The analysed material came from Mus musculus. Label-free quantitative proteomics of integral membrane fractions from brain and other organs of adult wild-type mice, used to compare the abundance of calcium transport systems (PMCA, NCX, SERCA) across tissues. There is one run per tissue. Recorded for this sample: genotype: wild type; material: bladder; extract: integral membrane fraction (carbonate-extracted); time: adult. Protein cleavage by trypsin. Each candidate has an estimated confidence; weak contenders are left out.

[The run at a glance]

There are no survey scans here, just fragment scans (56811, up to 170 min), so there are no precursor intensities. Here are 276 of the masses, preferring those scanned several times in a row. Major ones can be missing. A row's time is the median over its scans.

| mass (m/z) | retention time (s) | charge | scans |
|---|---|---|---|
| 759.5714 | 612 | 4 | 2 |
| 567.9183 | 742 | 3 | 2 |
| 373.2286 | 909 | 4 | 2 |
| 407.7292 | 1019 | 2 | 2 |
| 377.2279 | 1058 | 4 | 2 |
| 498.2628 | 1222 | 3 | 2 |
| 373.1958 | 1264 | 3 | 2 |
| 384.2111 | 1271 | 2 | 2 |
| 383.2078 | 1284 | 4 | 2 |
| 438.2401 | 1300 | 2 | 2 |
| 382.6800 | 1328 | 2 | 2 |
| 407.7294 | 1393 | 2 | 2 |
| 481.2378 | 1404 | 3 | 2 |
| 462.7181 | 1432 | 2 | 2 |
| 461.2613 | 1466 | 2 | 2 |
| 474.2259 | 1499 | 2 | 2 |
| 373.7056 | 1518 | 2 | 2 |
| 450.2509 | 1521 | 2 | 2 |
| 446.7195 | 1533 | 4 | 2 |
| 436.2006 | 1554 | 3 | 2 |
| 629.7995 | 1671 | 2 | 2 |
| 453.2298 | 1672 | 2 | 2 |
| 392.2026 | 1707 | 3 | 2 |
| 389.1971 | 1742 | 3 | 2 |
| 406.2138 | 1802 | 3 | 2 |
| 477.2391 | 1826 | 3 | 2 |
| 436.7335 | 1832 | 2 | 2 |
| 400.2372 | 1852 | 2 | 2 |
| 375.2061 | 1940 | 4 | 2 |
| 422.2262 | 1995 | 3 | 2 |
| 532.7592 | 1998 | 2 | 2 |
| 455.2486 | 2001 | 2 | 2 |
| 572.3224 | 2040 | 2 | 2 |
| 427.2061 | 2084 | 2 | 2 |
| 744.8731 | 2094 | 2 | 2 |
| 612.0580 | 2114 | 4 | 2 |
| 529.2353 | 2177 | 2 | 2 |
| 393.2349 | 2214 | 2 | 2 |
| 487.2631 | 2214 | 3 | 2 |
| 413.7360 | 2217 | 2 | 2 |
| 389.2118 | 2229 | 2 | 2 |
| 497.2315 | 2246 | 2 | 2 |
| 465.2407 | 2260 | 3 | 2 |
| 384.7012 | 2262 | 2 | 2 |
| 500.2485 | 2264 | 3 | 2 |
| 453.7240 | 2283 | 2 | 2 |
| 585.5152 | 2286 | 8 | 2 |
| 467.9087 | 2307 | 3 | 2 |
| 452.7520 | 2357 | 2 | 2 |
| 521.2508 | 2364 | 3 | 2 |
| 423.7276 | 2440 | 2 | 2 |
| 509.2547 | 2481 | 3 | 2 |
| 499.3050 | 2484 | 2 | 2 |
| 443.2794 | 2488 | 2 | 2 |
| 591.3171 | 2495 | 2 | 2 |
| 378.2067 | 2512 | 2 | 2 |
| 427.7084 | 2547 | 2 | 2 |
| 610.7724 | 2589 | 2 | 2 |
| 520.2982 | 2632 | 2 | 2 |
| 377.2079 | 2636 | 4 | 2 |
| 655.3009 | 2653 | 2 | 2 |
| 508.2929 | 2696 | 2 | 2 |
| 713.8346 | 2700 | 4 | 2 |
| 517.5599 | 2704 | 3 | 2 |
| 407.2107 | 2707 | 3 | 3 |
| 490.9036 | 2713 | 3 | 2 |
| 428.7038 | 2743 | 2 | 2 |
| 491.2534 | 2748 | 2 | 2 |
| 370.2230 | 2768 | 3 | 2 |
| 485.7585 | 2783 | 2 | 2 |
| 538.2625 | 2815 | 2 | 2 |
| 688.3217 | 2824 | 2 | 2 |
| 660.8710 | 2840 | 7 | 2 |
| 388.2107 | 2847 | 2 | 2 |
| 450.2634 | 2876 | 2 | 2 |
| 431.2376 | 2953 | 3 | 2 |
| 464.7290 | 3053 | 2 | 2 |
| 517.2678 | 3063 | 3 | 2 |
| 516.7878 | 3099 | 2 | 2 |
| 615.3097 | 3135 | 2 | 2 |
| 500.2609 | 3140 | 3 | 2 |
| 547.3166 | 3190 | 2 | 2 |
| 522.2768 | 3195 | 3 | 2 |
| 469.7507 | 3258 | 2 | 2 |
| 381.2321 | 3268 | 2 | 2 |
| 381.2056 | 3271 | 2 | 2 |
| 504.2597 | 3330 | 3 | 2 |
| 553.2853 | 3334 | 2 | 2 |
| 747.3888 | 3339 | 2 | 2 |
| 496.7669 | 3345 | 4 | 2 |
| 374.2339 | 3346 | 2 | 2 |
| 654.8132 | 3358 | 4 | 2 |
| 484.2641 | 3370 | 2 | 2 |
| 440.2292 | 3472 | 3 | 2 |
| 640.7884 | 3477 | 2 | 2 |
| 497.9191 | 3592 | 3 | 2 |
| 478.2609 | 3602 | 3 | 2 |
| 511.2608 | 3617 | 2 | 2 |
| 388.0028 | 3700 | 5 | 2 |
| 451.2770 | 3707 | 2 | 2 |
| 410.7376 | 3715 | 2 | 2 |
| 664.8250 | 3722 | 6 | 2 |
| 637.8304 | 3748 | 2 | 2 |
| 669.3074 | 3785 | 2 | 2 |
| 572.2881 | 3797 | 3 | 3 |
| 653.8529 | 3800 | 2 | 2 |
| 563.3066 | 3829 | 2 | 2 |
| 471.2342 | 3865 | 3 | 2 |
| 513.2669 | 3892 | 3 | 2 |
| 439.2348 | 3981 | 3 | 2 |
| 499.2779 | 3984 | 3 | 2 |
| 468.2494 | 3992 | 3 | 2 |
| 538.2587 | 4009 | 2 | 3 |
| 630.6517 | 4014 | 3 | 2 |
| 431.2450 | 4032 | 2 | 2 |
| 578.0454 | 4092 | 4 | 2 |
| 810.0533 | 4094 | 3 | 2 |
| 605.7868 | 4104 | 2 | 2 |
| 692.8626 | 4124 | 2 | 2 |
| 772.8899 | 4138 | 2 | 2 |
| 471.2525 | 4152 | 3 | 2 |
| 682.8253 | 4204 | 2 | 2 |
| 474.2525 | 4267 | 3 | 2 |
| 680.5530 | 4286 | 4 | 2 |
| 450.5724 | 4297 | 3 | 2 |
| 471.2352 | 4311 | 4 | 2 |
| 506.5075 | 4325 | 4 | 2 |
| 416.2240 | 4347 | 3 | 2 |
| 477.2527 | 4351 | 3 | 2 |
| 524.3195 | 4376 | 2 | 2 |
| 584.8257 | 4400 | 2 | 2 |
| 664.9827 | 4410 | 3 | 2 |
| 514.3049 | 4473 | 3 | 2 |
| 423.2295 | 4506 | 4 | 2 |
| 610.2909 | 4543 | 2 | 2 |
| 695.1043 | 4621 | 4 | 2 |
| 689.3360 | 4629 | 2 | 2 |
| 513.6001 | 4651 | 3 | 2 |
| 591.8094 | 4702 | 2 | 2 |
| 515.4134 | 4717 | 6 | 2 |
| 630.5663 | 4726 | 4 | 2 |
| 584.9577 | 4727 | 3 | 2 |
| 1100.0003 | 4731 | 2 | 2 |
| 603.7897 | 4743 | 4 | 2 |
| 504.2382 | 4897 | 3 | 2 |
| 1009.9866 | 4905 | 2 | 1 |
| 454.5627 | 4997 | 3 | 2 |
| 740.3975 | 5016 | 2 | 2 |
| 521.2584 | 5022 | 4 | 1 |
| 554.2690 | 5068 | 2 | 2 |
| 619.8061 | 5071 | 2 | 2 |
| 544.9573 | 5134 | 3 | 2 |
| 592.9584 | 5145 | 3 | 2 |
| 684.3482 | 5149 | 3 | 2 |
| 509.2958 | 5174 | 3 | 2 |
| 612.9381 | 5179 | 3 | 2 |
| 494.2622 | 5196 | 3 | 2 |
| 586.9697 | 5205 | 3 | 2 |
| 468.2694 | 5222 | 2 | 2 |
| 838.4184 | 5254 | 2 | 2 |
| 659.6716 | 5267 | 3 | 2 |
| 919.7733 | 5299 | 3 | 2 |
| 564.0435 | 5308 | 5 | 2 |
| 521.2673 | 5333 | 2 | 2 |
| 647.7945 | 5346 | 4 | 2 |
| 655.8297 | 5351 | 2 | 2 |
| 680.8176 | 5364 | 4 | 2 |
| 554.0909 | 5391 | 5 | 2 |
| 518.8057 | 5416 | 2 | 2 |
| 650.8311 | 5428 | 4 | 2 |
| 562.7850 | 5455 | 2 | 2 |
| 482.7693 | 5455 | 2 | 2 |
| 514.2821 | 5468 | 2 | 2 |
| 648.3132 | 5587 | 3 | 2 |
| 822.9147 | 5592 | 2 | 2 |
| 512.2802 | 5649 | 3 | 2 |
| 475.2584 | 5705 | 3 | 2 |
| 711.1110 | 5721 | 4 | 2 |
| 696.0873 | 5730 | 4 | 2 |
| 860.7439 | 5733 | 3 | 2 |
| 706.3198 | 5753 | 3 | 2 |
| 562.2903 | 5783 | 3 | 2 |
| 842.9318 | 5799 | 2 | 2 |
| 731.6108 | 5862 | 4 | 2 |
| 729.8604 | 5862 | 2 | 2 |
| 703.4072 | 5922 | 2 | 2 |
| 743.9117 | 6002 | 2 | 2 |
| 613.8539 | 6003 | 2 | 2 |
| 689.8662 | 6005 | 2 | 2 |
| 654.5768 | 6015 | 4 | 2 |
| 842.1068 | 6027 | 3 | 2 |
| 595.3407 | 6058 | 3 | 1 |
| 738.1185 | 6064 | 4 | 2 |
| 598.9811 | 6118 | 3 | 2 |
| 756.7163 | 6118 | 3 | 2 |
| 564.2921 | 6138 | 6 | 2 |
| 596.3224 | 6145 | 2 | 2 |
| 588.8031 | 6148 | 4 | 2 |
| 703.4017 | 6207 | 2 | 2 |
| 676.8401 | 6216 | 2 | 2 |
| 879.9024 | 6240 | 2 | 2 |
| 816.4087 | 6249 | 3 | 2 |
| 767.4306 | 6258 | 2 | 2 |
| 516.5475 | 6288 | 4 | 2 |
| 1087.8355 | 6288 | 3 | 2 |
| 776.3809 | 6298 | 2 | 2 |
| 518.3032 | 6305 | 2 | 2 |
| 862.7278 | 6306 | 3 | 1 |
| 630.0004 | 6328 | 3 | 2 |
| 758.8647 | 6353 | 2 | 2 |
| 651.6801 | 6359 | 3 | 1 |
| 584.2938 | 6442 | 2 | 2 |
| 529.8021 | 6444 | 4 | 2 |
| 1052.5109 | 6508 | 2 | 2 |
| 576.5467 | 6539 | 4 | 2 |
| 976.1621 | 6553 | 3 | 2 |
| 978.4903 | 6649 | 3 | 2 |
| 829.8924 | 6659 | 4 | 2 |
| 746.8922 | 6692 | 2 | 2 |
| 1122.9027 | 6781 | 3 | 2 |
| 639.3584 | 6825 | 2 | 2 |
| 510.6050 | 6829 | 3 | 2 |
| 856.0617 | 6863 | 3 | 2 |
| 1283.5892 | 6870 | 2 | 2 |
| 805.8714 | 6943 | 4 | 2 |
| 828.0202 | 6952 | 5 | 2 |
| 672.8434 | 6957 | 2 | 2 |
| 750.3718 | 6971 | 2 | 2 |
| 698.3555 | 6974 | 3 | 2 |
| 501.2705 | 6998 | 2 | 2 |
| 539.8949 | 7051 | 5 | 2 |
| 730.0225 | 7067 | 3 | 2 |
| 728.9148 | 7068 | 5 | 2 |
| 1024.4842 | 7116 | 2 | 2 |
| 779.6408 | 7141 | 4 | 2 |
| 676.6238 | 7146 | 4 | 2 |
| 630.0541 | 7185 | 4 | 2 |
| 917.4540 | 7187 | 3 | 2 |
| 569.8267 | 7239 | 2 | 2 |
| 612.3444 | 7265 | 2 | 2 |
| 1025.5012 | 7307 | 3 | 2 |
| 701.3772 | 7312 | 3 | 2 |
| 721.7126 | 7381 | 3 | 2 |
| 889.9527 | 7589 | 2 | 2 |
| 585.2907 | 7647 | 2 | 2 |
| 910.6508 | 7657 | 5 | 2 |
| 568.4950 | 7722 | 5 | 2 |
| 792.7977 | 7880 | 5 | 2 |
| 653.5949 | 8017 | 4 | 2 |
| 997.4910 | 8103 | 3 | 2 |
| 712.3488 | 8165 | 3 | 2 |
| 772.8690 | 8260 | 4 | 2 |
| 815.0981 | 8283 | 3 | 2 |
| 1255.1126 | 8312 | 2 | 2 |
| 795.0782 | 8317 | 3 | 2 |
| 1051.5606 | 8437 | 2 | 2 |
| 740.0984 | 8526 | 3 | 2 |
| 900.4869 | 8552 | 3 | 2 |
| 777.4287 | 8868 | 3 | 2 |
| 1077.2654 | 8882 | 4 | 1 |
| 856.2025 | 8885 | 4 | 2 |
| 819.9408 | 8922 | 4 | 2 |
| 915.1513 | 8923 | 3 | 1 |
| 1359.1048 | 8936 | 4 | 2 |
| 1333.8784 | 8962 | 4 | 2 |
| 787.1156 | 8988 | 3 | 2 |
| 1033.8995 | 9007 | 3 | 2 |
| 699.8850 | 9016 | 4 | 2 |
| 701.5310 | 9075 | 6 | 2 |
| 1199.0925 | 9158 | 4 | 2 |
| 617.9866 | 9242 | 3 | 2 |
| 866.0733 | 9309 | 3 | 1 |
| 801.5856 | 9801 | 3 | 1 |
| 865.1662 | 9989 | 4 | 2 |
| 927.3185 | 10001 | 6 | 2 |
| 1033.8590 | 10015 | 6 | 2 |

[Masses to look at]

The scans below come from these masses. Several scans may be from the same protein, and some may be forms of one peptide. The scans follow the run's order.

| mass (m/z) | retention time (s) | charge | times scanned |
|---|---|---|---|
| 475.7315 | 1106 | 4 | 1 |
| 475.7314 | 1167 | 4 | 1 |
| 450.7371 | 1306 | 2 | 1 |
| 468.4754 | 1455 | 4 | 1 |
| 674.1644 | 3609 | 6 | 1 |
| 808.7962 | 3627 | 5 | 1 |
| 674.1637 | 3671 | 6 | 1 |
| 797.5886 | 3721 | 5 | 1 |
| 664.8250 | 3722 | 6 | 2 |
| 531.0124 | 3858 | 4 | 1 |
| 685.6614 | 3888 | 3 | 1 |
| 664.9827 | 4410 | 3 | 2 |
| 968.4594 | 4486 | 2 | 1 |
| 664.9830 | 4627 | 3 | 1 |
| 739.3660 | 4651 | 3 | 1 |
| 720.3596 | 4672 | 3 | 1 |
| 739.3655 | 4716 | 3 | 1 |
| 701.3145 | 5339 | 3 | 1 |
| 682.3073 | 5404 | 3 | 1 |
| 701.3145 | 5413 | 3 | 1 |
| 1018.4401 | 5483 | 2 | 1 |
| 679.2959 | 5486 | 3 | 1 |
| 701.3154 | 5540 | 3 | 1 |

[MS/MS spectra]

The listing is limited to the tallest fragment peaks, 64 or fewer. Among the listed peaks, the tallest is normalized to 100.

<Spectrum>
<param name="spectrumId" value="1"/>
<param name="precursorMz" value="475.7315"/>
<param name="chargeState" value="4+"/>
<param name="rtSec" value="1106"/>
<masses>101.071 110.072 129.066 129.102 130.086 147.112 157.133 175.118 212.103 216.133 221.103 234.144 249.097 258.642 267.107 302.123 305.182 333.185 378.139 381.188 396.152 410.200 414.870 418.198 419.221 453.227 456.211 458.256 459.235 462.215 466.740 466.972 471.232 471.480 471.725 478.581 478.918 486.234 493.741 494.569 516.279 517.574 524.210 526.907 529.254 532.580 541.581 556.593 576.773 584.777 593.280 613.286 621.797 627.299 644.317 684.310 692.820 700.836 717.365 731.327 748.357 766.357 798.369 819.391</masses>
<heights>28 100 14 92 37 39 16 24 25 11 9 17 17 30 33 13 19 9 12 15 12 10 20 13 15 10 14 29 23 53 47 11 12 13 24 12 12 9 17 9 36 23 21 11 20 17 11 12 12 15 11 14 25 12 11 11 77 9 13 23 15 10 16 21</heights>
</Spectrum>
Plausible peptides: not identified

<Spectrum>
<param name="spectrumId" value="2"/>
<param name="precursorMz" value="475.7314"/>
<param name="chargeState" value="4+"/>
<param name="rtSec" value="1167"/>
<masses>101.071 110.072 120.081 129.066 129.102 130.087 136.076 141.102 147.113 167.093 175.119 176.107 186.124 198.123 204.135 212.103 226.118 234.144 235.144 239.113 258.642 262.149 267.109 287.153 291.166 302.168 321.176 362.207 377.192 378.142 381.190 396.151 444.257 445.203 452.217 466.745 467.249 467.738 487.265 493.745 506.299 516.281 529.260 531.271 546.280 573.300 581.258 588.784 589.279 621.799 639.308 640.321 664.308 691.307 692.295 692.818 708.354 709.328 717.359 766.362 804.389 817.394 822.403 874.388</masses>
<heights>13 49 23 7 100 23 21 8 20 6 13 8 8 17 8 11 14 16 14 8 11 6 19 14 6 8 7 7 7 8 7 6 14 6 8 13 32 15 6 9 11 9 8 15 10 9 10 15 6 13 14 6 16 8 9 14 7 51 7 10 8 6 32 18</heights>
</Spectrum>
Plausible peptides: not identified

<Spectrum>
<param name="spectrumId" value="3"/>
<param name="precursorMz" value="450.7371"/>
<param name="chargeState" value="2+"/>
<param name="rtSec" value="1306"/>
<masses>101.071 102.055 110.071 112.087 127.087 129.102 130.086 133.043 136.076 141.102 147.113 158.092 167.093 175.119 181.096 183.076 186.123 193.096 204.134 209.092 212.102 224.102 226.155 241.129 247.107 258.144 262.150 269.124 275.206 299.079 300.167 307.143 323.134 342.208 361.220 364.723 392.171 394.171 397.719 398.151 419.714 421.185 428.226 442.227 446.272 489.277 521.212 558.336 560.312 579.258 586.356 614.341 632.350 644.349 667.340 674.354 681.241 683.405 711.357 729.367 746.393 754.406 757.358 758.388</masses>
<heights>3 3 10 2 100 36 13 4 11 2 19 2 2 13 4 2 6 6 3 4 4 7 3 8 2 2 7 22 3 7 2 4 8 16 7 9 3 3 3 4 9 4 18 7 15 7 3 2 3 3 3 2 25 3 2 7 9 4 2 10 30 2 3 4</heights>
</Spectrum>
Plausible peptides:
1. [Carbamidomethyl]-PNWGGGKK (highly likely)
Marked peaks: y1 +K at 147.113, y2 +K at 275.206, y5 +GGG at 446.272, y6 +W at 632.350, y7 +N at 746.393, b2 +[Carbamidomethyl]-PN at 269.124, y1-H2O at 129.102, y1-NH3 at 130.086, y7-NH3 at 729.367, a1 at 127.087, a2 at 241.129, prec-NH3++ at 442.227, GK internal at 186.123, GGGK internal at 300.167

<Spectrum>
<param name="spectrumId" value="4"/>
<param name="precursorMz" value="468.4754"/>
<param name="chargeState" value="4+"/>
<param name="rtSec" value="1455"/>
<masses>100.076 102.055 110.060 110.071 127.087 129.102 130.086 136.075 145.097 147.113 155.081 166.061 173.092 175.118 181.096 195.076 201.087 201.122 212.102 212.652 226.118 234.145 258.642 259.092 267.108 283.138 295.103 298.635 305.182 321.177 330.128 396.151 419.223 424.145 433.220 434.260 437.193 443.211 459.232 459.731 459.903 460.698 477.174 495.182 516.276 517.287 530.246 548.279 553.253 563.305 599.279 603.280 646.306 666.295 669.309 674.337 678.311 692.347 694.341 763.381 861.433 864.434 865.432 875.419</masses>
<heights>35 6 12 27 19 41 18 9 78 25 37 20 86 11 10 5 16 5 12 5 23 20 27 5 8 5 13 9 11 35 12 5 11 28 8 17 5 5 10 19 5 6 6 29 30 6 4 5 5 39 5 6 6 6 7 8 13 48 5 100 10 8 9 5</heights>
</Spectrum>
Plausible peptides:
1. [Formyl]-HEEAPGHRPTTNPNASK (highly likely)
Marked peaks: y1 +K at 147.113, y2 +S at 234.145, y3 +A at 305.182, y4 +N at 419.223, y5 +P at 516.276, y5++ at 258.642, b1 +[Formyl]-H at 166.061, b2 +E at 295.103, b3 +E at 424.145, b4 +A at 495.182, b12++ at 678.311, y1-H2O at 129.102, y1-NH3 at 130.086, b4-H2O at 477.174, a2 at 267.108, a3 at 396.151, APG internal at 226.118, PNA internal at 283.138, EEA internal at 330.128, imm E at 102.055, imm H at 110.071

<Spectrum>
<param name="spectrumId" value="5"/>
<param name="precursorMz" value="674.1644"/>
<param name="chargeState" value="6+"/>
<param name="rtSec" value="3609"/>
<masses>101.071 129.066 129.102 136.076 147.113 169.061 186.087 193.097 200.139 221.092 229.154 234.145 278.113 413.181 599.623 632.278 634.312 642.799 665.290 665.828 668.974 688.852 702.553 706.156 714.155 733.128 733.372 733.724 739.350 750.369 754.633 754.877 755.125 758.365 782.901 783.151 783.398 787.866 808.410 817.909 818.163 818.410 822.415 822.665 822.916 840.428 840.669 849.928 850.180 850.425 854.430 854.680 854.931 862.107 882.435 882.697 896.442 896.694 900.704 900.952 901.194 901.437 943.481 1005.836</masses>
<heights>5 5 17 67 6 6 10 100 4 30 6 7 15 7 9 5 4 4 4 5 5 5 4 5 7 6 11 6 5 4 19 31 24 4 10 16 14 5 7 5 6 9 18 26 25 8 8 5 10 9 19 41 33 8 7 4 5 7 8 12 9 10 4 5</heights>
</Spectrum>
Plausible peptides: unassigned

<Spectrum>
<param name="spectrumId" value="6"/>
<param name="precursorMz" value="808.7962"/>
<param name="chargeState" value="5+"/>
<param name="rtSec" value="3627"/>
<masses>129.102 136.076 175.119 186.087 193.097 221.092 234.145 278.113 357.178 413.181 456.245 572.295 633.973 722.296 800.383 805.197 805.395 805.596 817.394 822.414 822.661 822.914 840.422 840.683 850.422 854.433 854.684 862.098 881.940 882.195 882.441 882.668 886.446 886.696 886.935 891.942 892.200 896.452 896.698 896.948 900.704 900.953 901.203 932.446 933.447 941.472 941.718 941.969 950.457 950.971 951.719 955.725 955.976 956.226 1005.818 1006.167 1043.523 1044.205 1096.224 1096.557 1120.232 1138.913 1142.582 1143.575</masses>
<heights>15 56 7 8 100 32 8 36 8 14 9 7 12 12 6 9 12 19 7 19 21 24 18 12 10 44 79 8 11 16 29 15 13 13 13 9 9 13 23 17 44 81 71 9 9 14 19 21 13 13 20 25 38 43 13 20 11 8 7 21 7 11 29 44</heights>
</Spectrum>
Plausible peptides:
1. GYGYGQGAGTLSTDKGESLGIKHEEAPGH[Carbamidomethyl]RPTTNPNASK (less likely)
2. GYGYGQGAGTLSTDKGESLGIKH[Carbamidomethyl]EEAPGHRPTTNPNASK (less likely)
3. GYGYGQGAGTLSTDKGESLGIKHEE[Carbamidomethyl]APGHRPTTNPNASK (less likely)
Localization is not certain.
Marked peaks (first sequence): y2 +SK at 234.145, y15++ at 817.394, y16++ +E at 881.940, y17+++ +H at 633.973, y24+++ at 862.098, y28+++ at 1005.818, y29+++ +L at 1043.523, y31+++ +GT at 1096.224, y33+++ +GA at 1138.913, b2 +GY at 221.092, b3 +G at 278.113, b20++ at 950.457, y1-H2O at 129.102, y7-H2O++ at 357.178, a2 at 193.097, prec-H2O^5 at 805.197, prec-NH3^5 at 805.395, GAG internal at 186.087, imm Y at 136.076, prec-NH3^5 iso1 at 805.596, y31+++ iso1 at 1096.557

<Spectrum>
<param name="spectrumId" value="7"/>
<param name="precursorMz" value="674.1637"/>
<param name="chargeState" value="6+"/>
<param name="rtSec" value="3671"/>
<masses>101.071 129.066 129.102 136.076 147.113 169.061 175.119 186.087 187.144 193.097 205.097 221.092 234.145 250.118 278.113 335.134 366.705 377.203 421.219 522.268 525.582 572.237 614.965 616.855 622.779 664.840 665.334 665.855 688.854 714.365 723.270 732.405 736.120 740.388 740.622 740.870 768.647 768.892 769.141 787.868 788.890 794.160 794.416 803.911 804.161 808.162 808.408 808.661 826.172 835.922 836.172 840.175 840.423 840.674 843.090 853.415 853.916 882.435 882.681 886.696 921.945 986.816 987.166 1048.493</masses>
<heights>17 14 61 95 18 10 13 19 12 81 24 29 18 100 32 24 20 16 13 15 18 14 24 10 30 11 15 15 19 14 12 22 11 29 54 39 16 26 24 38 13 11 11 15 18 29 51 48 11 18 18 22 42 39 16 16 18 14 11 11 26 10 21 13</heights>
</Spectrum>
Plausible peptides: unknown

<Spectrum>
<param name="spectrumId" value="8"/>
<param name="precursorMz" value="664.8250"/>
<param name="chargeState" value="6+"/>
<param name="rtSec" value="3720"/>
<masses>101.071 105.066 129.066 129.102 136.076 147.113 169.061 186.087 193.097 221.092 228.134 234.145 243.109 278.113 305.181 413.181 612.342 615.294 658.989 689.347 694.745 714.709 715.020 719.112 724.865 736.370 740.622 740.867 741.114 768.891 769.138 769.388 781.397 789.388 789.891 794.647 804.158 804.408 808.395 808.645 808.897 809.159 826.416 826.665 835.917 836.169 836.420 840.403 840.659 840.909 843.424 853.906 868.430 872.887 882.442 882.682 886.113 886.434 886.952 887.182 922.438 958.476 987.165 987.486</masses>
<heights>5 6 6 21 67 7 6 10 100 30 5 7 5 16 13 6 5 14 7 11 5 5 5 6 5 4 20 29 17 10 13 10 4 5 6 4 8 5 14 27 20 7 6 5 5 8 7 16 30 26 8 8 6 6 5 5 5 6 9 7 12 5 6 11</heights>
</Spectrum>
Compared with scan 4, the neutral mass is about 2113.03 Da heavier. Recurring here: that scan's y1, y2 and y3.
Plausible peptides:
1. GYGYGQGAGTLSTDKGESLGIKHEEAPGHRPTTNPN[Deamidated]ASK (more likely than not)
2. GYGYGQGAGTLSTDKGESLGIKHEEAPGHRPTTN[Deamidated]PNASK (less likely)
Localization is not certain.
Marked peaks (first sequence): y1 +K at 147.113, y2 +S at 234.145, y3 +A at 305.181, y13++ at 689.347, y14++ +A at 724.865, y15++ +E at 789.388, y16++ +E at 853.906, y17++ +H at 922.438, y17+++ at 615.294, y22+++ at 781.397, y24+++ +GE at 843.424, y25+++ +K at 886.113, b2 +GY at 221.092, b3 +G at 278.113, y1-H2O at 129.102, a2 at 193.097, GA internal at 129.066, GQ internal at 186.087, GQG internal at 243.109, imm Q at 101.071, imm Y at 136.076, y15++ iso1 at 789.891

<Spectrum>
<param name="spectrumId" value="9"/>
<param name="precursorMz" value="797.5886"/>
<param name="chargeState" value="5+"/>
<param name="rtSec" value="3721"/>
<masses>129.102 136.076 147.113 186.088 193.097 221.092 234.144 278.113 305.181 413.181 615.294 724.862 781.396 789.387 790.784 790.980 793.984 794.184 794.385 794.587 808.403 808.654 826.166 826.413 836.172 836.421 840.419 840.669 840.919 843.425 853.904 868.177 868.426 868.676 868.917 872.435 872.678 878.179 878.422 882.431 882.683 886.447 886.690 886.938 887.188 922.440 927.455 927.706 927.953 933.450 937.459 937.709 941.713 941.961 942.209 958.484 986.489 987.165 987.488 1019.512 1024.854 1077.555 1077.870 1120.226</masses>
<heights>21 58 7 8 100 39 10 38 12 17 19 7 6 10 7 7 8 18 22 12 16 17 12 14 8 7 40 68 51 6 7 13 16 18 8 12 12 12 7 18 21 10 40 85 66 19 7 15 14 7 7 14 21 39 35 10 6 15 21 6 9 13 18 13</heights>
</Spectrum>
Against scan 4, the neutral mass is about 2113.03 Da heavier. Recurring here: scan 4's y1, y2 and y3.
Plausible peptides:
1. GYGYGQGAGTLSTDKGESLGIKHEEAPGHRPTTNPN[Deamidated]ASK (about even)
2. GYGYGQGAGTLSTDKGESLGIKHEEAPGHRPTTN[Deamidated]PNASK (less likely)
Localization is not certain.
Marked peaks (first sequence): y1 +K at 147.113, y2 +S at 234.144, y3 +A at 305.181, y14++ at 724.862, y15++ +E at 789.387, y16++ +E at 853.904, y17++ +H at 922.440, y17+++ at 615.294, y18++ +K at 986.489, y22+++ at 781.396, y24+++ +GE at 843.425, y28+++ at 987.165, y29+++ +L at 1024.854, y31+++ +GT at 1077.555, y33+++ +GA at 1120.226, b2 +GY at 221.092, b3 +G at 278.113, y1-H2O at 129.102, a2 at 193.097, prec-H2O^5 at 793.984, prec-NH3^5 at 794.184, GAG internal at 186.088, imm Y at 136.076, prec-NH3^5 iso1 at 794.385, prec-NH3^5 iso2 at 794.587

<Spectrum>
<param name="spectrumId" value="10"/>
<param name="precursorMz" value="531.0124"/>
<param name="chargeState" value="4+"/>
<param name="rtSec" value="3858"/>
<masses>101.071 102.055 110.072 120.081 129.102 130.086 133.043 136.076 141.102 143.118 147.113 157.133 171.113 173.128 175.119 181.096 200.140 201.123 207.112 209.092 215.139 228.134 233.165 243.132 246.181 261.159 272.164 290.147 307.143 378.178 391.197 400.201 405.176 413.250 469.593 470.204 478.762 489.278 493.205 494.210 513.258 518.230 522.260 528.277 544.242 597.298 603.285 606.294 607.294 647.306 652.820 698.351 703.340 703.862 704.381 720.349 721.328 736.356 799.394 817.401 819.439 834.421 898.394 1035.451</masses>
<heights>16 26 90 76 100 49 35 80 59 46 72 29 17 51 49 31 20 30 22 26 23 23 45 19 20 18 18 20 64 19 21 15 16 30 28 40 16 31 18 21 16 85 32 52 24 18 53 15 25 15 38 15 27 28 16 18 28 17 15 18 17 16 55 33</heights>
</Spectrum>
Plausible peptides:
1. [Carbamidomethyl]-KNLDSTTVAVHGEEIYC[Carbamidomethyl]K (less likely)
2. K[Carbamidomethyl]NLDSTTVAVHGEEIYC[Carbamidomethyl]K (less likely)
3. KNLD[Carbamidomethyl]STTVAVHGEEIYC[Carbamidomethyl]K (less likely)
Localization is not certain.
Marked peaks (first sequence): y1 +K at 147.113, y2 +C[Carbamidomethyl] at 307.143, y3 +Y at 470.204, y7 at 898.394, y8 +H at 1035.451, y8++ at 518.230, y10++ +AV at 603.285, y11++ +V at 652.820, y12++ +T at 703.340, b3 +[Carbamidomethyl]-KNL at 413.250, b4 +D at 528.277, b7 +STT at 817.401, y1-H2O at 129.102, y1-NH3 at 130.086, b5-H2O at 597.298, b6-H2O at 698.351, b7-H2O at 799.394, b7-H2O++ at 400.201, VA-CO internal at 143.118, VA internal at 171.113, TV-CO internal at 173.128, NL-CO internal at 200.140, TV internal at 201.123, EI-CO internal at 215.139, NL internal at 228.134, EI internal at 243.132, imm E at 102.055, imm H at 110.072, imm C(cam) at 133.043, imm Y at 136.076

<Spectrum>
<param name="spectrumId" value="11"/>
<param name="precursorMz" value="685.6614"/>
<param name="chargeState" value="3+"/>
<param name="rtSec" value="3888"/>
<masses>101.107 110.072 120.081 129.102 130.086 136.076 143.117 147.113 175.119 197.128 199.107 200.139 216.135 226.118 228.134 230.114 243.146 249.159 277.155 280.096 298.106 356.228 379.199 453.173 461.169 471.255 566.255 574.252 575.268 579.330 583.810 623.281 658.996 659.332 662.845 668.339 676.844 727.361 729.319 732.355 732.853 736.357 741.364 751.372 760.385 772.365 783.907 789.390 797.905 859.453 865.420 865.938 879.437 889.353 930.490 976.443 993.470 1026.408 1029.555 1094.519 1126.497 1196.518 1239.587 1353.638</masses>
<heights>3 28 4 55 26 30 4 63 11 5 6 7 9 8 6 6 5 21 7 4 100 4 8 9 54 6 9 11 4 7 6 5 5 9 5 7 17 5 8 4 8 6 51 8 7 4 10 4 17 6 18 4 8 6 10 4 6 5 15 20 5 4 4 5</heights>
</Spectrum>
Plausible peptides:
1. KNLDSTTVAVHGEEIYC[Trioxidation]K (highly likely)
Marked peaks: y1 +K at 147.113, y2 +C[Trioxidation] at 298.106, y3 +Y at 461.169, y4 +I at 574.252, y7 +GEE at 889.353, y8 +H at 1026.408, y10 +AV at 1196.518, b2 +KN at 243.146, b3 +L at 356.228, b4 +D at 471.255, b6 +ST at 659.332, b7 +T at 760.385, b8 +V at 859.453, b9 +A at 930.490, b10 +V at 1029.555, b11++ +H at 583.810, b13++ +GE at 676.844, b14++ +E at 741.364, b15++ +I at 797.905, b16++ +Y at 879.437, y1-H2O at 129.102, y1-NH3 at 130.086, y2-H2O at 280.096, b2-NH3 at 226.118, b14-H2O++ at 732.355, b14-NH3++ at 732.853, b15-NH3++ at 789.390, a1 at 101.107, NL-CO internal at 200.139, NL internal at 228.134, IY-CO internal at 249.159, IY internal at 277.155, HGEE internal at 453.173, imm H at 110.072, imm Y at 136.076

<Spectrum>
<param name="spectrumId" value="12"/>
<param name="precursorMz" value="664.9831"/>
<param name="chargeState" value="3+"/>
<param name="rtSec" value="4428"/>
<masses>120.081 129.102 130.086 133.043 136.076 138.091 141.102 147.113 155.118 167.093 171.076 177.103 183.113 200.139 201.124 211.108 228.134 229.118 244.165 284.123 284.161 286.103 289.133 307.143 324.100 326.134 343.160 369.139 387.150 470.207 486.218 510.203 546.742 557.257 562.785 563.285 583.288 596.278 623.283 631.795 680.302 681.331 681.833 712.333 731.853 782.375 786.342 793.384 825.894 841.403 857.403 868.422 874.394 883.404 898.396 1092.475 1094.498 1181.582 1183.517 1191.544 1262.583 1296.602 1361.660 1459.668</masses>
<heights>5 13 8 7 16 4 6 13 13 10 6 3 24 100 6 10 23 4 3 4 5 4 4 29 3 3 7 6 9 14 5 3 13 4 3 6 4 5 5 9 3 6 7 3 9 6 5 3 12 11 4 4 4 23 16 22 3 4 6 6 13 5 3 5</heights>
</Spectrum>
Plausible peptides:
1. NLDSTTVAVH[Carbamidomethyl]GEEIYC[Carbamidomethyl]K (more likely than not)
Marked peaks: y1 +K at 147.113, y2 +C[Carbamidomethyl] at 307.143, y3 +Y at 470.207, y4 +I at 583.288, y5 +E at 712.333, y7 +GE at 898.396, y8 +H[Carbamidomethyl] at 1092.475, y8++ at 546.742, y9 +V at 1191.544, y9++ at 596.278, y10 +A at 1262.583, y10++ at 631.795, y11 +V at 1361.660, y11++ at 681.331, y12++ +T at 731.853, y13++ +T at 782.375, y14++ +S at 825.894, y15++ +D at 883.404, b2 +NL at 228.134, b3 +D at 343.160, y1-H2O at 129.102, y1-NH3 at 130.086, y2-H2O at 289.133, y10-NH3++ at 623.283, y15-H2O++ at 874.394, b2-NH3 at 211.108, b3-NH3 at 326.134, a2 at 200.139, TV-H2O internal at 183.113, TV internal at 201.124, LD internal at 229.118, YC[Carbamidomethyl] internal at 324.100, imm C(cam) at 133.043, imm Y at 136.076, y11++ iso1 at 681.833

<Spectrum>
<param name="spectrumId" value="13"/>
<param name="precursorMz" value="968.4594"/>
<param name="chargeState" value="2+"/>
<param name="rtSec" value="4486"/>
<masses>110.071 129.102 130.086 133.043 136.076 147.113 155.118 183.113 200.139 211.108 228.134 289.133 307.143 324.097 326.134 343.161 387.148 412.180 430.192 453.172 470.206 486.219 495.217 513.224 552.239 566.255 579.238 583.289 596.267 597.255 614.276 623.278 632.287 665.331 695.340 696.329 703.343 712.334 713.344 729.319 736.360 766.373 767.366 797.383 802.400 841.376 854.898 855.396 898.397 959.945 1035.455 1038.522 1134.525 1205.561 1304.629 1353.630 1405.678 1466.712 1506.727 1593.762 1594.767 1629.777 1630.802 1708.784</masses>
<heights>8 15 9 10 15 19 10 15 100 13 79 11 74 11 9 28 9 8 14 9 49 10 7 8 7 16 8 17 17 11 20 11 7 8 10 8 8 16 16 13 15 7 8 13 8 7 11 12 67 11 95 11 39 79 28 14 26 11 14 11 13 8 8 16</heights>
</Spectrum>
Plausible peptides:
1. NLDSTTVAVHGEEIYC[Carbamidomethyl]K (almost certain)
Marked peaks: y1 +K at 147.113, y2 +C[Carbamidomethyl] at 307.143, y3 +Y at 470.206, y4 +I at 583.289, y5 +E at 712.334, y6 +E at 841.376, y7 +G at 898.397, y8 +H at 1035.455, y9 +V at 1134.525, y10 +A at 1205.561, y11 +V at 1304.629, y12 +T at 1405.678, y12++ at 703.343, y13 +T at 1506.727, y14 +S at 1593.762, y14++ at 797.383, y15 +D at 1708.784, y15++ at 854.898, b2 +NL at 228.134, b3 +D at 343.161, b4 +S at 430.192, b6 +TT at 632.287, b8 +VA at 802.400, b10 +VH at 1038.522, b13 +GEE at 1353.630, b14 +I at 1466.712, b15 +Y at 1629.777, y1-H2O at 129.102, y1-NH3 at 130.086, y2-H2O at 289.133, b2-NH3 at 211.108, b3-NH3 at 326.134, b4-H2O at 412.180, b6-H2O at 614.276, b7-H2O at 713.344, a2 at 200.139, prec-NH3++ at 959.945, HGEE internal at 453.172, imm H at 110.071, imm C(cam) at 133.043, imm Y at 136.076, y15++ iso1 at 855.396, y14 iso1 at 1594.767

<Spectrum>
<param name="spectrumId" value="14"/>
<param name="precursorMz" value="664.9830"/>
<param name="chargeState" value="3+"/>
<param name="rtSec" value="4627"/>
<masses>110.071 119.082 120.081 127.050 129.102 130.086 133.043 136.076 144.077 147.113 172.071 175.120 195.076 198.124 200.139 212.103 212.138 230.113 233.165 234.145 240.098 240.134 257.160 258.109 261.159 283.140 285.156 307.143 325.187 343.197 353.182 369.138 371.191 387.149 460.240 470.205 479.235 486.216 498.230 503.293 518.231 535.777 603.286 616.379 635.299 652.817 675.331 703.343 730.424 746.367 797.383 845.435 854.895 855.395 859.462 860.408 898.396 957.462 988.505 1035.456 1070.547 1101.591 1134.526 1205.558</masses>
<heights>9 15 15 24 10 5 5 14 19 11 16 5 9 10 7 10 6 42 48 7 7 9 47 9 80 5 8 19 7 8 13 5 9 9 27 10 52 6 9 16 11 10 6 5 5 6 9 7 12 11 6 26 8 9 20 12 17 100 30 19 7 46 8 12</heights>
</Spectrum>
Compared with scan 13, this peptide measures about 57.02 Da heavier. Recurring here: scan 13's y3, y7, y8, y9, y10, y12++, y14++ and y15++. Moved by the same mass: scan 13's b2 to 285.156.
Plausible peptides:
1. [Carbamidomethyl]-NLDSTTVAVHGEEIYC[Carbamidomethyl]K (highly likely)
Marked peaks: y1 +K at 147.113, y2 +C[Carbamidomethyl] at 307.143, y3 +Y at 470.205, y7 at 898.396, y8 +H at 1035.456, y8++ at 518.231, y9 +V at 1134.526, y10 +A at 1205.558, y10++ at 603.286, y11++ +V at 652.817, y12++ +T at 703.343, y14++ +ST at 797.383, y15++ +D at 854.895, b1 +[Carbamidomethyl]-N at 172.071, b2 +L at 285.156, y1-H2O at 129.102, y1-NH3 at 130.086, a1 at 144.077, a2 at 257.160, imm H at 110.071, imm C(cam) at 133.043, imm Y at 136.076, y15++ iso1 at 855.395

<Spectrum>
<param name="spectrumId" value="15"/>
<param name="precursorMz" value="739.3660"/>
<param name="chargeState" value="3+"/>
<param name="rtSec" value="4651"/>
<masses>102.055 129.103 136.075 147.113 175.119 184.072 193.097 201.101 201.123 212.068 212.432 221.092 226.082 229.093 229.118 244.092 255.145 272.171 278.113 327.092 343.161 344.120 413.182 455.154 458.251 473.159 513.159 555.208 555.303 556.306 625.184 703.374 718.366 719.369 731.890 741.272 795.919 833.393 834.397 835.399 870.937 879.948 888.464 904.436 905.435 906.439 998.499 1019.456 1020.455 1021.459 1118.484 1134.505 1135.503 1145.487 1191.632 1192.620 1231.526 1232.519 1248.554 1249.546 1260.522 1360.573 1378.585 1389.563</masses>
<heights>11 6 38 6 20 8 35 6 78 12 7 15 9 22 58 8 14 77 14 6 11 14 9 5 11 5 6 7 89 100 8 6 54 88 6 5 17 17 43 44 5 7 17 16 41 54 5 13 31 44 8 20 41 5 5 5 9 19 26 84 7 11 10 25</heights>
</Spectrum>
Plausible peptides:
1. GYGYGQGAGTLSTDK[Carbamidomethyl]GESLGIK (less likely)
2. GYGYGQGAGTLSTD[Carbamidomethyl]KGESLGIK (less likely)
3. GYGYGQGAGTLSTDKGE[Carbamidomethyl]SLGIK (less likely)
Localization is not certain.
Marked peaks (first sequence): y1 +K at 147.113, y11 at 1191.632, y13++ +TL at 703.374, y14++ +G at 731.890, y16++ +GA at 795.919, y18++ +GQ at 888.464, y20++ +GY at 998.499, b2 +GY at 221.092, b3 +G at 278.113, y1-H2O at 129.103, y18-NH3++ at 879.948, a2 at 193.097, imm E at 102.055, imm Y at 136.075

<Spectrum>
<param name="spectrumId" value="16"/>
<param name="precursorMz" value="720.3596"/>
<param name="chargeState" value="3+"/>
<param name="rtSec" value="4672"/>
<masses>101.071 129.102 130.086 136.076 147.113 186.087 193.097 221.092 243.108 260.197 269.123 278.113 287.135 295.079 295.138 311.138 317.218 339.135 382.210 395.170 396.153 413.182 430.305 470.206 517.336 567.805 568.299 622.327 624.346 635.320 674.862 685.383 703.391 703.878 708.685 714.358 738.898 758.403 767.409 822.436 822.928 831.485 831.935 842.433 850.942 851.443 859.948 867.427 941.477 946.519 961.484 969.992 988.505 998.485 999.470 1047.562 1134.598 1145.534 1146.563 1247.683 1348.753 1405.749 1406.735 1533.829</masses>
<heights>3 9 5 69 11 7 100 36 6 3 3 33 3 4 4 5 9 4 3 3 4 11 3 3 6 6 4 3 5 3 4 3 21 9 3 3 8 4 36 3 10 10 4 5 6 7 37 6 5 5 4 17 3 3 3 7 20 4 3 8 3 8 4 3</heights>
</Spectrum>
Plausible peptides:
1. GYGYGQGAGTLSTDKGESLGIK (almost certain)
Marked peaks: y1 +K at 147.113, y2 +I at 260.197, y3 +G at 317.218, y4 +L at 430.305, y5 +S at 517.336, y7 +GE at 703.391, y8 +K at 831.485, y9 +D at 946.519, y10 +T at 1047.562, y11 +S at 1134.598, y11++ at 567.805, y12 +L at 1247.683, y12++ at 624.346, y13++ +T at 674.862, y14 +G at 1405.749, y15++ +A at 738.898, y16++ +G at 767.409, y18++ +GQ at 859.948, y19++ +Y at 941.477, y20++ +G at 969.992, b2 +GY at 221.092, b3 +G at 278.113, y1-H2O at 129.102, y1-NH3 at 130.086, y7-H2O at 685.383, y16-H2O++ at 758.403, y17-H2O++ at 822.436, y17-NH3++ at 822.928, y18-H2O++ at 850.942, y18-NH3++ at 851.443, y20-NH3++ at 961.484, a2 at 193.097, prec-H2O+++ at 714.358, GQ internal at 186.087, GQG internal at 243.108, GAGT internal at 287.135, imm Q at 101.071, imm Y at 136.076

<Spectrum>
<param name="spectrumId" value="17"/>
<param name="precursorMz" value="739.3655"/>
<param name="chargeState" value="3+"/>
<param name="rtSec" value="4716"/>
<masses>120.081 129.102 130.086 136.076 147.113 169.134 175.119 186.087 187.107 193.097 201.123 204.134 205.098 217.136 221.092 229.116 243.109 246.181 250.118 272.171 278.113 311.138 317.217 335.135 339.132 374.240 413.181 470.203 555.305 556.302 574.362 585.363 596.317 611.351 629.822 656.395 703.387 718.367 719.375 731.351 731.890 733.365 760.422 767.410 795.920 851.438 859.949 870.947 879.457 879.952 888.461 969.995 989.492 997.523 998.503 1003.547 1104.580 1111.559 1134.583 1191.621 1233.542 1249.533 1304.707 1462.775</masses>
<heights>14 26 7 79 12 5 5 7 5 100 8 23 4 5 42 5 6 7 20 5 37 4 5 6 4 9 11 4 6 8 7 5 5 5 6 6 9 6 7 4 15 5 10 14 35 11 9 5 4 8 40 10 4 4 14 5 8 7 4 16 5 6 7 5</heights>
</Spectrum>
Plausible peptides: no confident match

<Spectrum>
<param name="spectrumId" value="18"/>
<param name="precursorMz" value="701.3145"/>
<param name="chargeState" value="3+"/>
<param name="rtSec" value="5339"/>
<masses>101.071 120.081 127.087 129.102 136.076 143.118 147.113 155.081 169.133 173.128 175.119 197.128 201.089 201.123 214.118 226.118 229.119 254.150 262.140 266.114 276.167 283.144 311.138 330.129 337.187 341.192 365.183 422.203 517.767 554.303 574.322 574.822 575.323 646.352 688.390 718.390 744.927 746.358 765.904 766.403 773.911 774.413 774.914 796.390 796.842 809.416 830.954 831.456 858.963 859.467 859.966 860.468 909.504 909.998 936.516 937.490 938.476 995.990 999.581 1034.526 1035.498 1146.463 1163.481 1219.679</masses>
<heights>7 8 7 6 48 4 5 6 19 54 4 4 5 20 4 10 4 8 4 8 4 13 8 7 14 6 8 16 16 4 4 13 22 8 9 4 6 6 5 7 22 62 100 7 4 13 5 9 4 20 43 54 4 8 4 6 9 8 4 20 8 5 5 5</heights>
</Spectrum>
Plausible peptides:
1. TVYFAEEVQC[Carbamidomethyl]EGNSFH[Carbamidomethyl]K (about even)
Marked peaks: y1 +K at 147.113, y2 +H[Carbamidomethyl] at 341.192, y6 at 746.358, y9 +QC[Carbamidomethyl]E at 1163.481, b2 +TV at 201.123, y1-H2O at 129.102, y9-NH3 at 1146.463, a2 at 173.128, imm Q at 101.071, imm F at 120.081, imm Y at 136.076

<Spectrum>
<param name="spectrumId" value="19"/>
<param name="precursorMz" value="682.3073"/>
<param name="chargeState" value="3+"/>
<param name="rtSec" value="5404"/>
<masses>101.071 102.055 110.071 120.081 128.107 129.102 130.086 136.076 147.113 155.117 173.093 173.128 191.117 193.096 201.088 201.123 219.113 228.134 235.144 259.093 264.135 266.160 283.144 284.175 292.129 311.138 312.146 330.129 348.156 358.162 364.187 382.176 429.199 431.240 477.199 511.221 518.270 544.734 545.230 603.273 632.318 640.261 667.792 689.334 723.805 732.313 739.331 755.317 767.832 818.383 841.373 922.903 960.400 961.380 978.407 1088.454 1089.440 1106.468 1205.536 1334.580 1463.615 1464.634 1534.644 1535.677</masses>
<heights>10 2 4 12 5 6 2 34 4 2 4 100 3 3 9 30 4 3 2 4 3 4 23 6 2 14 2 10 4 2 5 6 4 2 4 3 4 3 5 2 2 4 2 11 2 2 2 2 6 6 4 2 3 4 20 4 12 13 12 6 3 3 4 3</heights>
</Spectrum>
Plausible peptides:
1. TVYFAEEVQC[Carbamidomethyl]EGNSFHK (almost certain)
Marked peaks: y1 +K at 147.113, y2 +H at 284.175, y3 +F at 431.240, y4 +S at 518.270, y5 +N at 632.318, y6 +G at 689.334, y7 +E at 818.383, y8 +C[Carbamidomethyl] at 978.407, y9 +Q at 1106.468, y10 +V at 1205.536, y10++ at 603.273, y11 +E at 1334.580, y11++ at 667.792, y12 +E at 1463.615, y12++ at 732.313, y13 +A at 1534.644, y13++ at 767.832, y14++ +F at 841.373, y15++ +Y at 922.903, b2 +TV at 201.123, b3 +Y at 364.187, y1-H2O at 129.102, y1-NH3 at 130.086, y2-H2O at 266.160, y8-H2O at 960.400, y8-NH3 at 961.380, y9-H2O at 1088.454, y9-NH3 at 1089.440, y9-H2O++ at 544.734, y9-NH3++ at 545.230, y12-NH3++ at 723.805, a2 at 173.128, AE-CO internal at 173.093, FA-CO internal at 191.117, AE internal at 201.088, FA internal at 219.113, VQ internal at 228.134, EE internal at 259.093, YF-CO internal at 283.144, YF internal at 311.138, AEE internal at 330.129, FAE internal at 348.156, EEV internal at 358.162, YFA internal at 382.176, AEEV internal at 429.199, FAEE internal at 477.199, YFAE internal at 511.221, imm Q at 101.071, imm E at 102.055, imm H at 110.071, imm F at 120.081, imm Y at 136.076

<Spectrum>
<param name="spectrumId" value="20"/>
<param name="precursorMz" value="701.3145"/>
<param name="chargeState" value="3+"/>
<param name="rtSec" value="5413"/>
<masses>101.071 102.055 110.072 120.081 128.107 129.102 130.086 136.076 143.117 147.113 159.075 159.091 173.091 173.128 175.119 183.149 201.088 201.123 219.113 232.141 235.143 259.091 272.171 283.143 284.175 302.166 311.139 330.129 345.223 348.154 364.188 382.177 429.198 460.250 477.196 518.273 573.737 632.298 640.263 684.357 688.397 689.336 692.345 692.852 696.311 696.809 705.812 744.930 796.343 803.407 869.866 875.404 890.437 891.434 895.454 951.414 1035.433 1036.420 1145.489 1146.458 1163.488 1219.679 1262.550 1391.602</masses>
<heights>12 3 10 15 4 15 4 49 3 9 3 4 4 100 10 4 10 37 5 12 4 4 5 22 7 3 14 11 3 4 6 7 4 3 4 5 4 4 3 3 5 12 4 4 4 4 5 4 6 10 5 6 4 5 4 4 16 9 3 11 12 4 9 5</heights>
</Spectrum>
Against scan 19, this peptide measures about 57.02 Da heavier. Shared peaks include that scan's b2, b3, y1, y2, y4 and y6. Shifted by that mass: scan 19's y7 to 875.404, y8 to 1035.433, y9 to 1163.488, y10 to 1262.550, y11 to 1391.602.
Plausible peptides:
1. TVYFAEEVQC[Carbamidomethyl]E[Carbamidomethyl]GNSFHK (more likely than not)
Marked peaks: y1 +K at 147.113, y2 +H at 284.175, y4 +SF at 518.273, y6 +GN at 689.336, y7 +E[Carbamidomethyl] at 875.404, y8 +C[Carbamidomethyl] at 1035.433, y9 +Q at 1163.488, y10 +V at 1262.550, y11 +E at 1391.602, y11++ at 696.311, y13++ +AE at 796.343, y15++ +YF at 951.414, b2 +TV at 201.123, b3 +Y at 364.188, y1-H2O at 129.102, y1-NH3 at 130.086, y7-H2O++ at 429.198, y9-H2O at 1145.489, y9-NH3 at 1146.458, y9-NH3++ at 573.737, a2 at 173.128, AE-CO internal at 173.091, AE internal at 201.088, FA internal at 219.113, EE internal at 259.091, YF-CO internal at 283.143, YF internal at 311.139, AEE internal at 330.129, FAE internal at 348.154, YFA internal at 382.177, FAEE internal at 477.196, imm Q at 101.071, imm E at 102.055, imm H at 110.072, imm F at 120.081, imm Y at 136.076, y11++ iso1 at 696.809

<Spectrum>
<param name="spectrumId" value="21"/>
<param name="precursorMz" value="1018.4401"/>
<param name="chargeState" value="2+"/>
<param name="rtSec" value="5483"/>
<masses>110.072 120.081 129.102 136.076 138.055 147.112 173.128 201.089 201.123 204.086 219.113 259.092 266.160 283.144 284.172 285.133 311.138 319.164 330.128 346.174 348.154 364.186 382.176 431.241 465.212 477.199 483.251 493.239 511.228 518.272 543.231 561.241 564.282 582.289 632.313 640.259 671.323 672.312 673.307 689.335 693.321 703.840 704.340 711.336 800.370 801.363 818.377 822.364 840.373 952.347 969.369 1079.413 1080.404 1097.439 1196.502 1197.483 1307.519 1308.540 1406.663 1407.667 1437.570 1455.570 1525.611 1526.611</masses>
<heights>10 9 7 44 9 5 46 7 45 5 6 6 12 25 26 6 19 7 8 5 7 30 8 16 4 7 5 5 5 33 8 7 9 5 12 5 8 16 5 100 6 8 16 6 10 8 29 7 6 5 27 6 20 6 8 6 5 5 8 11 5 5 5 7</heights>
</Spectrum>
Against scan 19, this peptide measures about 9.03 Da lighter. Shared peaks include that scan's b3, y1, y2, y3, y4, y5, y6 and y7. Moved by the same mass: scan 19's y8 to 969.369, y9 to 1097.439, y10 to 1196.502, y13 to 1525.611.
Plausible peptides:
1. TVYFAEEVQC[Trioxidation]EGNSFHK (highly likely)
Marked peaks: y1 +K at 147.112, y2 +H at 284.172, y3 +F at 431.241, y4 +S at 518.272, y5 +N at 632.313, y6 +G at 689.335, y7 +E at 818.377, y8 +C[Trioxidation] at 969.369, y9 +Q at 1097.439, y10 +V at 1196.502, y13 +AEE at 1525.611, b2 +TV at 201.123, b3 +Y at 364.186, b5 +FA at 582.289, b6 +E at 711.336, b7 +E at 840.373, y1-H2O at 129.102, y2-H2O at 266.160, y6-H2O at 671.323, y6-NH3 at 672.312, y7-H2O at 800.370, y7-NH3 at 801.363, y8-NH3 at 952.347, y9-H2O at 1079.413, y9-NH3 at 1080.404, y11-H2O at 1307.519, y12-NH3 at 1437.570, b3-H2O at 346.174, b4-H2O at 493.239, b5-H2O at 564.282, b6-H2O at 693.321, b7-H2O at 822.364, a2 at 173.128, FA internal at 219.113, EE internal at 259.092, YF-CO internal at 283.144, FH internal at 285.133, YF internal at 311.138, AEE internal at 330.128, FAE internal at 348.154, YFA internal at 382.176, FAEE internal at 477.199, imm H at 110.072, imm F at 120.081, imm Y at 136.076, y13 iso1 at 1526.611

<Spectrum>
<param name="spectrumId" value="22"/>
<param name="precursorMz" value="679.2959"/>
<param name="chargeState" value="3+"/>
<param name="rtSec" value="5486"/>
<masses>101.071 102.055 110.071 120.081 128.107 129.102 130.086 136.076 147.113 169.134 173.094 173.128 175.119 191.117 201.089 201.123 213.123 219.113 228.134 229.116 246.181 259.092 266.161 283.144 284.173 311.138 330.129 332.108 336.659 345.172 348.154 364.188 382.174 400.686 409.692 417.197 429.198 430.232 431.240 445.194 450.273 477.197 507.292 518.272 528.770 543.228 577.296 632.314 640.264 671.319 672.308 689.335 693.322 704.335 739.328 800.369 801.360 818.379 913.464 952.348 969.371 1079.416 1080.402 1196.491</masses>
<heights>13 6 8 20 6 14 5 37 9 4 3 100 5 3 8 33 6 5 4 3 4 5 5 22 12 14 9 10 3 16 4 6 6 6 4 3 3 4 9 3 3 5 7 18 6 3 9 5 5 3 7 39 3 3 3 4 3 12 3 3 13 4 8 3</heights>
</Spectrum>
Same neutral mass as scan 21, in a different charge state and at about the same time. Shared peaks include scan 21's y2, y3, y4, y5, y6, y7, y8 and y10.
Plausible peptides:
1. TVYFAEEVQC[Trioxidation]EGNSFHK (highly likely)
Marked peaks: y1 +K at 147.113, y2 +H at 284.173, y3 +F at 431.240, y4 +S at 518.272, y5 +N at 632.314, y6 +G at 689.335, y6++ at 345.172, y7 +E at 818.379, y7++ at 409.692, y8 +C[Trioxidation] at 969.371, y10 +VQ at 1196.491, b2 +TV at 201.123, b3 +Y at 364.188, y1-H2O at 129.102, y1-NH3 at 130.086, y2-H2O at 266.161, y6-H2O at 671.319, y6-NH3 at 672.308, y6-NH3++ at 336.659, y7-H2O at 800.369, y7-H2O++ at 400.686, y8-NH3 at 952.348, y9-H2O at 1079.416, y9-NH3 at 1080.402, b6-H2O at 693.322, a2 at 173.128, FA-CO internal at 191.117, AE internal at 201.089, FA internal at 219.113, VQ internal at 228.134, EV internal at 229.116, EE internal at 259.092, YF-CO internal at 283.144, YF internal at 311.138, AEE internal at 330.129, FAE internal at 348.154, YFA internal at 382.174, AEEV internal at 429.198, FAEE internal at 477.197, imm Q at 101.071, imm E at 102.055, imm H at 110.071, imm F at 120.081, imm Y at 136.076

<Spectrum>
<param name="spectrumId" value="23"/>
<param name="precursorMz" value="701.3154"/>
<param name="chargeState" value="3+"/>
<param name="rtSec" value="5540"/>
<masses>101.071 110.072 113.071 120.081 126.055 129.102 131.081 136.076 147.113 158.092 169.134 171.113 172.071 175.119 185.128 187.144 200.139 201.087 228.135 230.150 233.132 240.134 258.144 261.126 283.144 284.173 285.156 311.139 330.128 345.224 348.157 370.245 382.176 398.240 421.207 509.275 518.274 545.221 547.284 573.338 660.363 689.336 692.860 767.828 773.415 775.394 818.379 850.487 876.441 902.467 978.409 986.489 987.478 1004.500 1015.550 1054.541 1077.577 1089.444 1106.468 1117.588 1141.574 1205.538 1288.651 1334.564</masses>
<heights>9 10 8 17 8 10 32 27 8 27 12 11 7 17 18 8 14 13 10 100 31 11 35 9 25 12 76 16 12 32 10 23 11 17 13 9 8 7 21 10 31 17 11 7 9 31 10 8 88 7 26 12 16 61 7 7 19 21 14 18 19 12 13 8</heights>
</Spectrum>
Against scan 19, the neutral mass is about 57.02 Da heavier. The peaks in common include that scan's y2, y4, y6, y7, y8, y9, y10 and y13++. Shifted by that mass: scan 19's b2 to 258.144, b3 to 421.207.
Plausible peptides:
1. [Carbamidomethyl]-TVYFAEEVQC[Carbamidomethyl]EGNSFHK (more likely than not)
Marked peaks: y1 +K at 147.113, y2 +H at 284.173, y4 +SF at 518.274, y6 +GN at 689.336, y7 +E at 818.379, y8 +C[Carbamidomethyl] at 978.409, y9 +Q at 1106.468, y10 +V at 1205.538, y13++ +AEE at 767.828, b2 +[Carbamidomethyl]-TV at 258.144, b3 +Y at 421.207, y1-H2O at 129.102, y9-NH3 at 1089.444, y9-NH3++ at 545.221, b2-H2O at 240.134, a1 at 131.081, a2 at 230.150, AEE internal at 330.128, FAE internal at 348.157, YFA internal at 382.176, imm Q at 101.071, imm H at 110.072, imm F at 120.081, imm Y at 136.076

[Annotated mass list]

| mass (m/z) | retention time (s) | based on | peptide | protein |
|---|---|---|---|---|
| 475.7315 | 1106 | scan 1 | no label | - |
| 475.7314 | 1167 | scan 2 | no label | - |
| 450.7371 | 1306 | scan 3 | [Carbamidomethyl]-PNWGGGKK | Csrp1 |
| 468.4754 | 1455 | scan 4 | [Formyl]-HEEAPGHRPTTNPNASK | Csrp1 |
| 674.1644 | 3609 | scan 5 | no label | - |
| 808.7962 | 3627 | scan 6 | GYGYGQGAGTLSTDKGESLGIKHEEAPGH[Carbamidomethyl]RPTTNPNASK (only a guess) | Csrp1, if the peptide is right |
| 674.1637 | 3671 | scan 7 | no label | - |
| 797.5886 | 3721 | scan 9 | GYGYGQGAGTLSTDKGESLGIKHEEAPGHRPTTNPN[Deamidated]ASK (uncertain) | Csrp1, if the peptide is right |
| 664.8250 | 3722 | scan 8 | GYGYGQGAGTLSTDKGESLGIKHEEAPGHRPTTNPN[Deamidated]ASK (site uncertain) | Csrp1 |
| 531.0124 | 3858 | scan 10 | [Carbamidomethyl]-KNLDSTTVAVHGEEIYC[Carbamidomethyl]K (only a guess) | Csrp1, if the peptide is right |
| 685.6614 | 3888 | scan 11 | KNLDSTTVAVHGEEIYC[Trioxidation]K | Csrp1 |
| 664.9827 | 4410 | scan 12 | NLDSTTVAVH[Carbamidomethyl]GEEIYC[Carbamidomethyl]K (uncertain) | Csrp1, if the peptide is right |
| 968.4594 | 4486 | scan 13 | NLDSTTVAVHGEEIYC[Carbamidomethyl]K | Csrp1 |
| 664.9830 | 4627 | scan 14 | [Carbamidomethyl]-NLDSTTVAVHGEEIYC[Carbamidomethyl]K | Csrp1 |
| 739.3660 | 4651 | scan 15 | GYGYGQGAGTLSTDK[Carbamidomethyl]GESLGIK (only a guess) | Csrp1, if the peptide is right |
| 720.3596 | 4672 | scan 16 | GYGYGQGAGTLSTDKGESLGIK | Csrp1 |
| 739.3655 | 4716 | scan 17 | no label | - |
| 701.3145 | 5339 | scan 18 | TVYFAEEVQC[Carbamidomethyl]EGNSFH[Carbamidomethyl]K (only a guess) | Csrp1, if the peptide is right |
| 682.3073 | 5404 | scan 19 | TVYFAEEVQC[Carbamidomethyl]EGNSFHK | Csrp1 |
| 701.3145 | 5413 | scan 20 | TVYFAEEVQC[Carbamidomethyl]E[Carbamidomethyl]GNSFHK (uncertain) | Csrp1, if the peptide is right |
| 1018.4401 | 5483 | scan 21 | TVYFAEEVQC[Trioxidation]EGNSFHK | Csrp1 |
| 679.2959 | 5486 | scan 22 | TVYFAEEVQC[Trioxidation]EGNSFHK | Csrp1 |
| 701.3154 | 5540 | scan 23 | [Carbamidomethyl]-TVYFAEEVQC[Carbamidomethyl]EGNSFHK (uncertain) | Csrp1, if the peptide is right |

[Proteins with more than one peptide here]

- Scans 3, 4, 8, 11, 13, 14, 16, 19, 21 and 22: 7 peptides of Cysteine and glycine-rich protein 1 (Csrp1, P97315). These scans cover residues 2-9, 16-32, 42-59 and 70-108 of its 193 residues. Scans 6, 9, 10, 12, 15, 18, 20 and 23 may belong here too.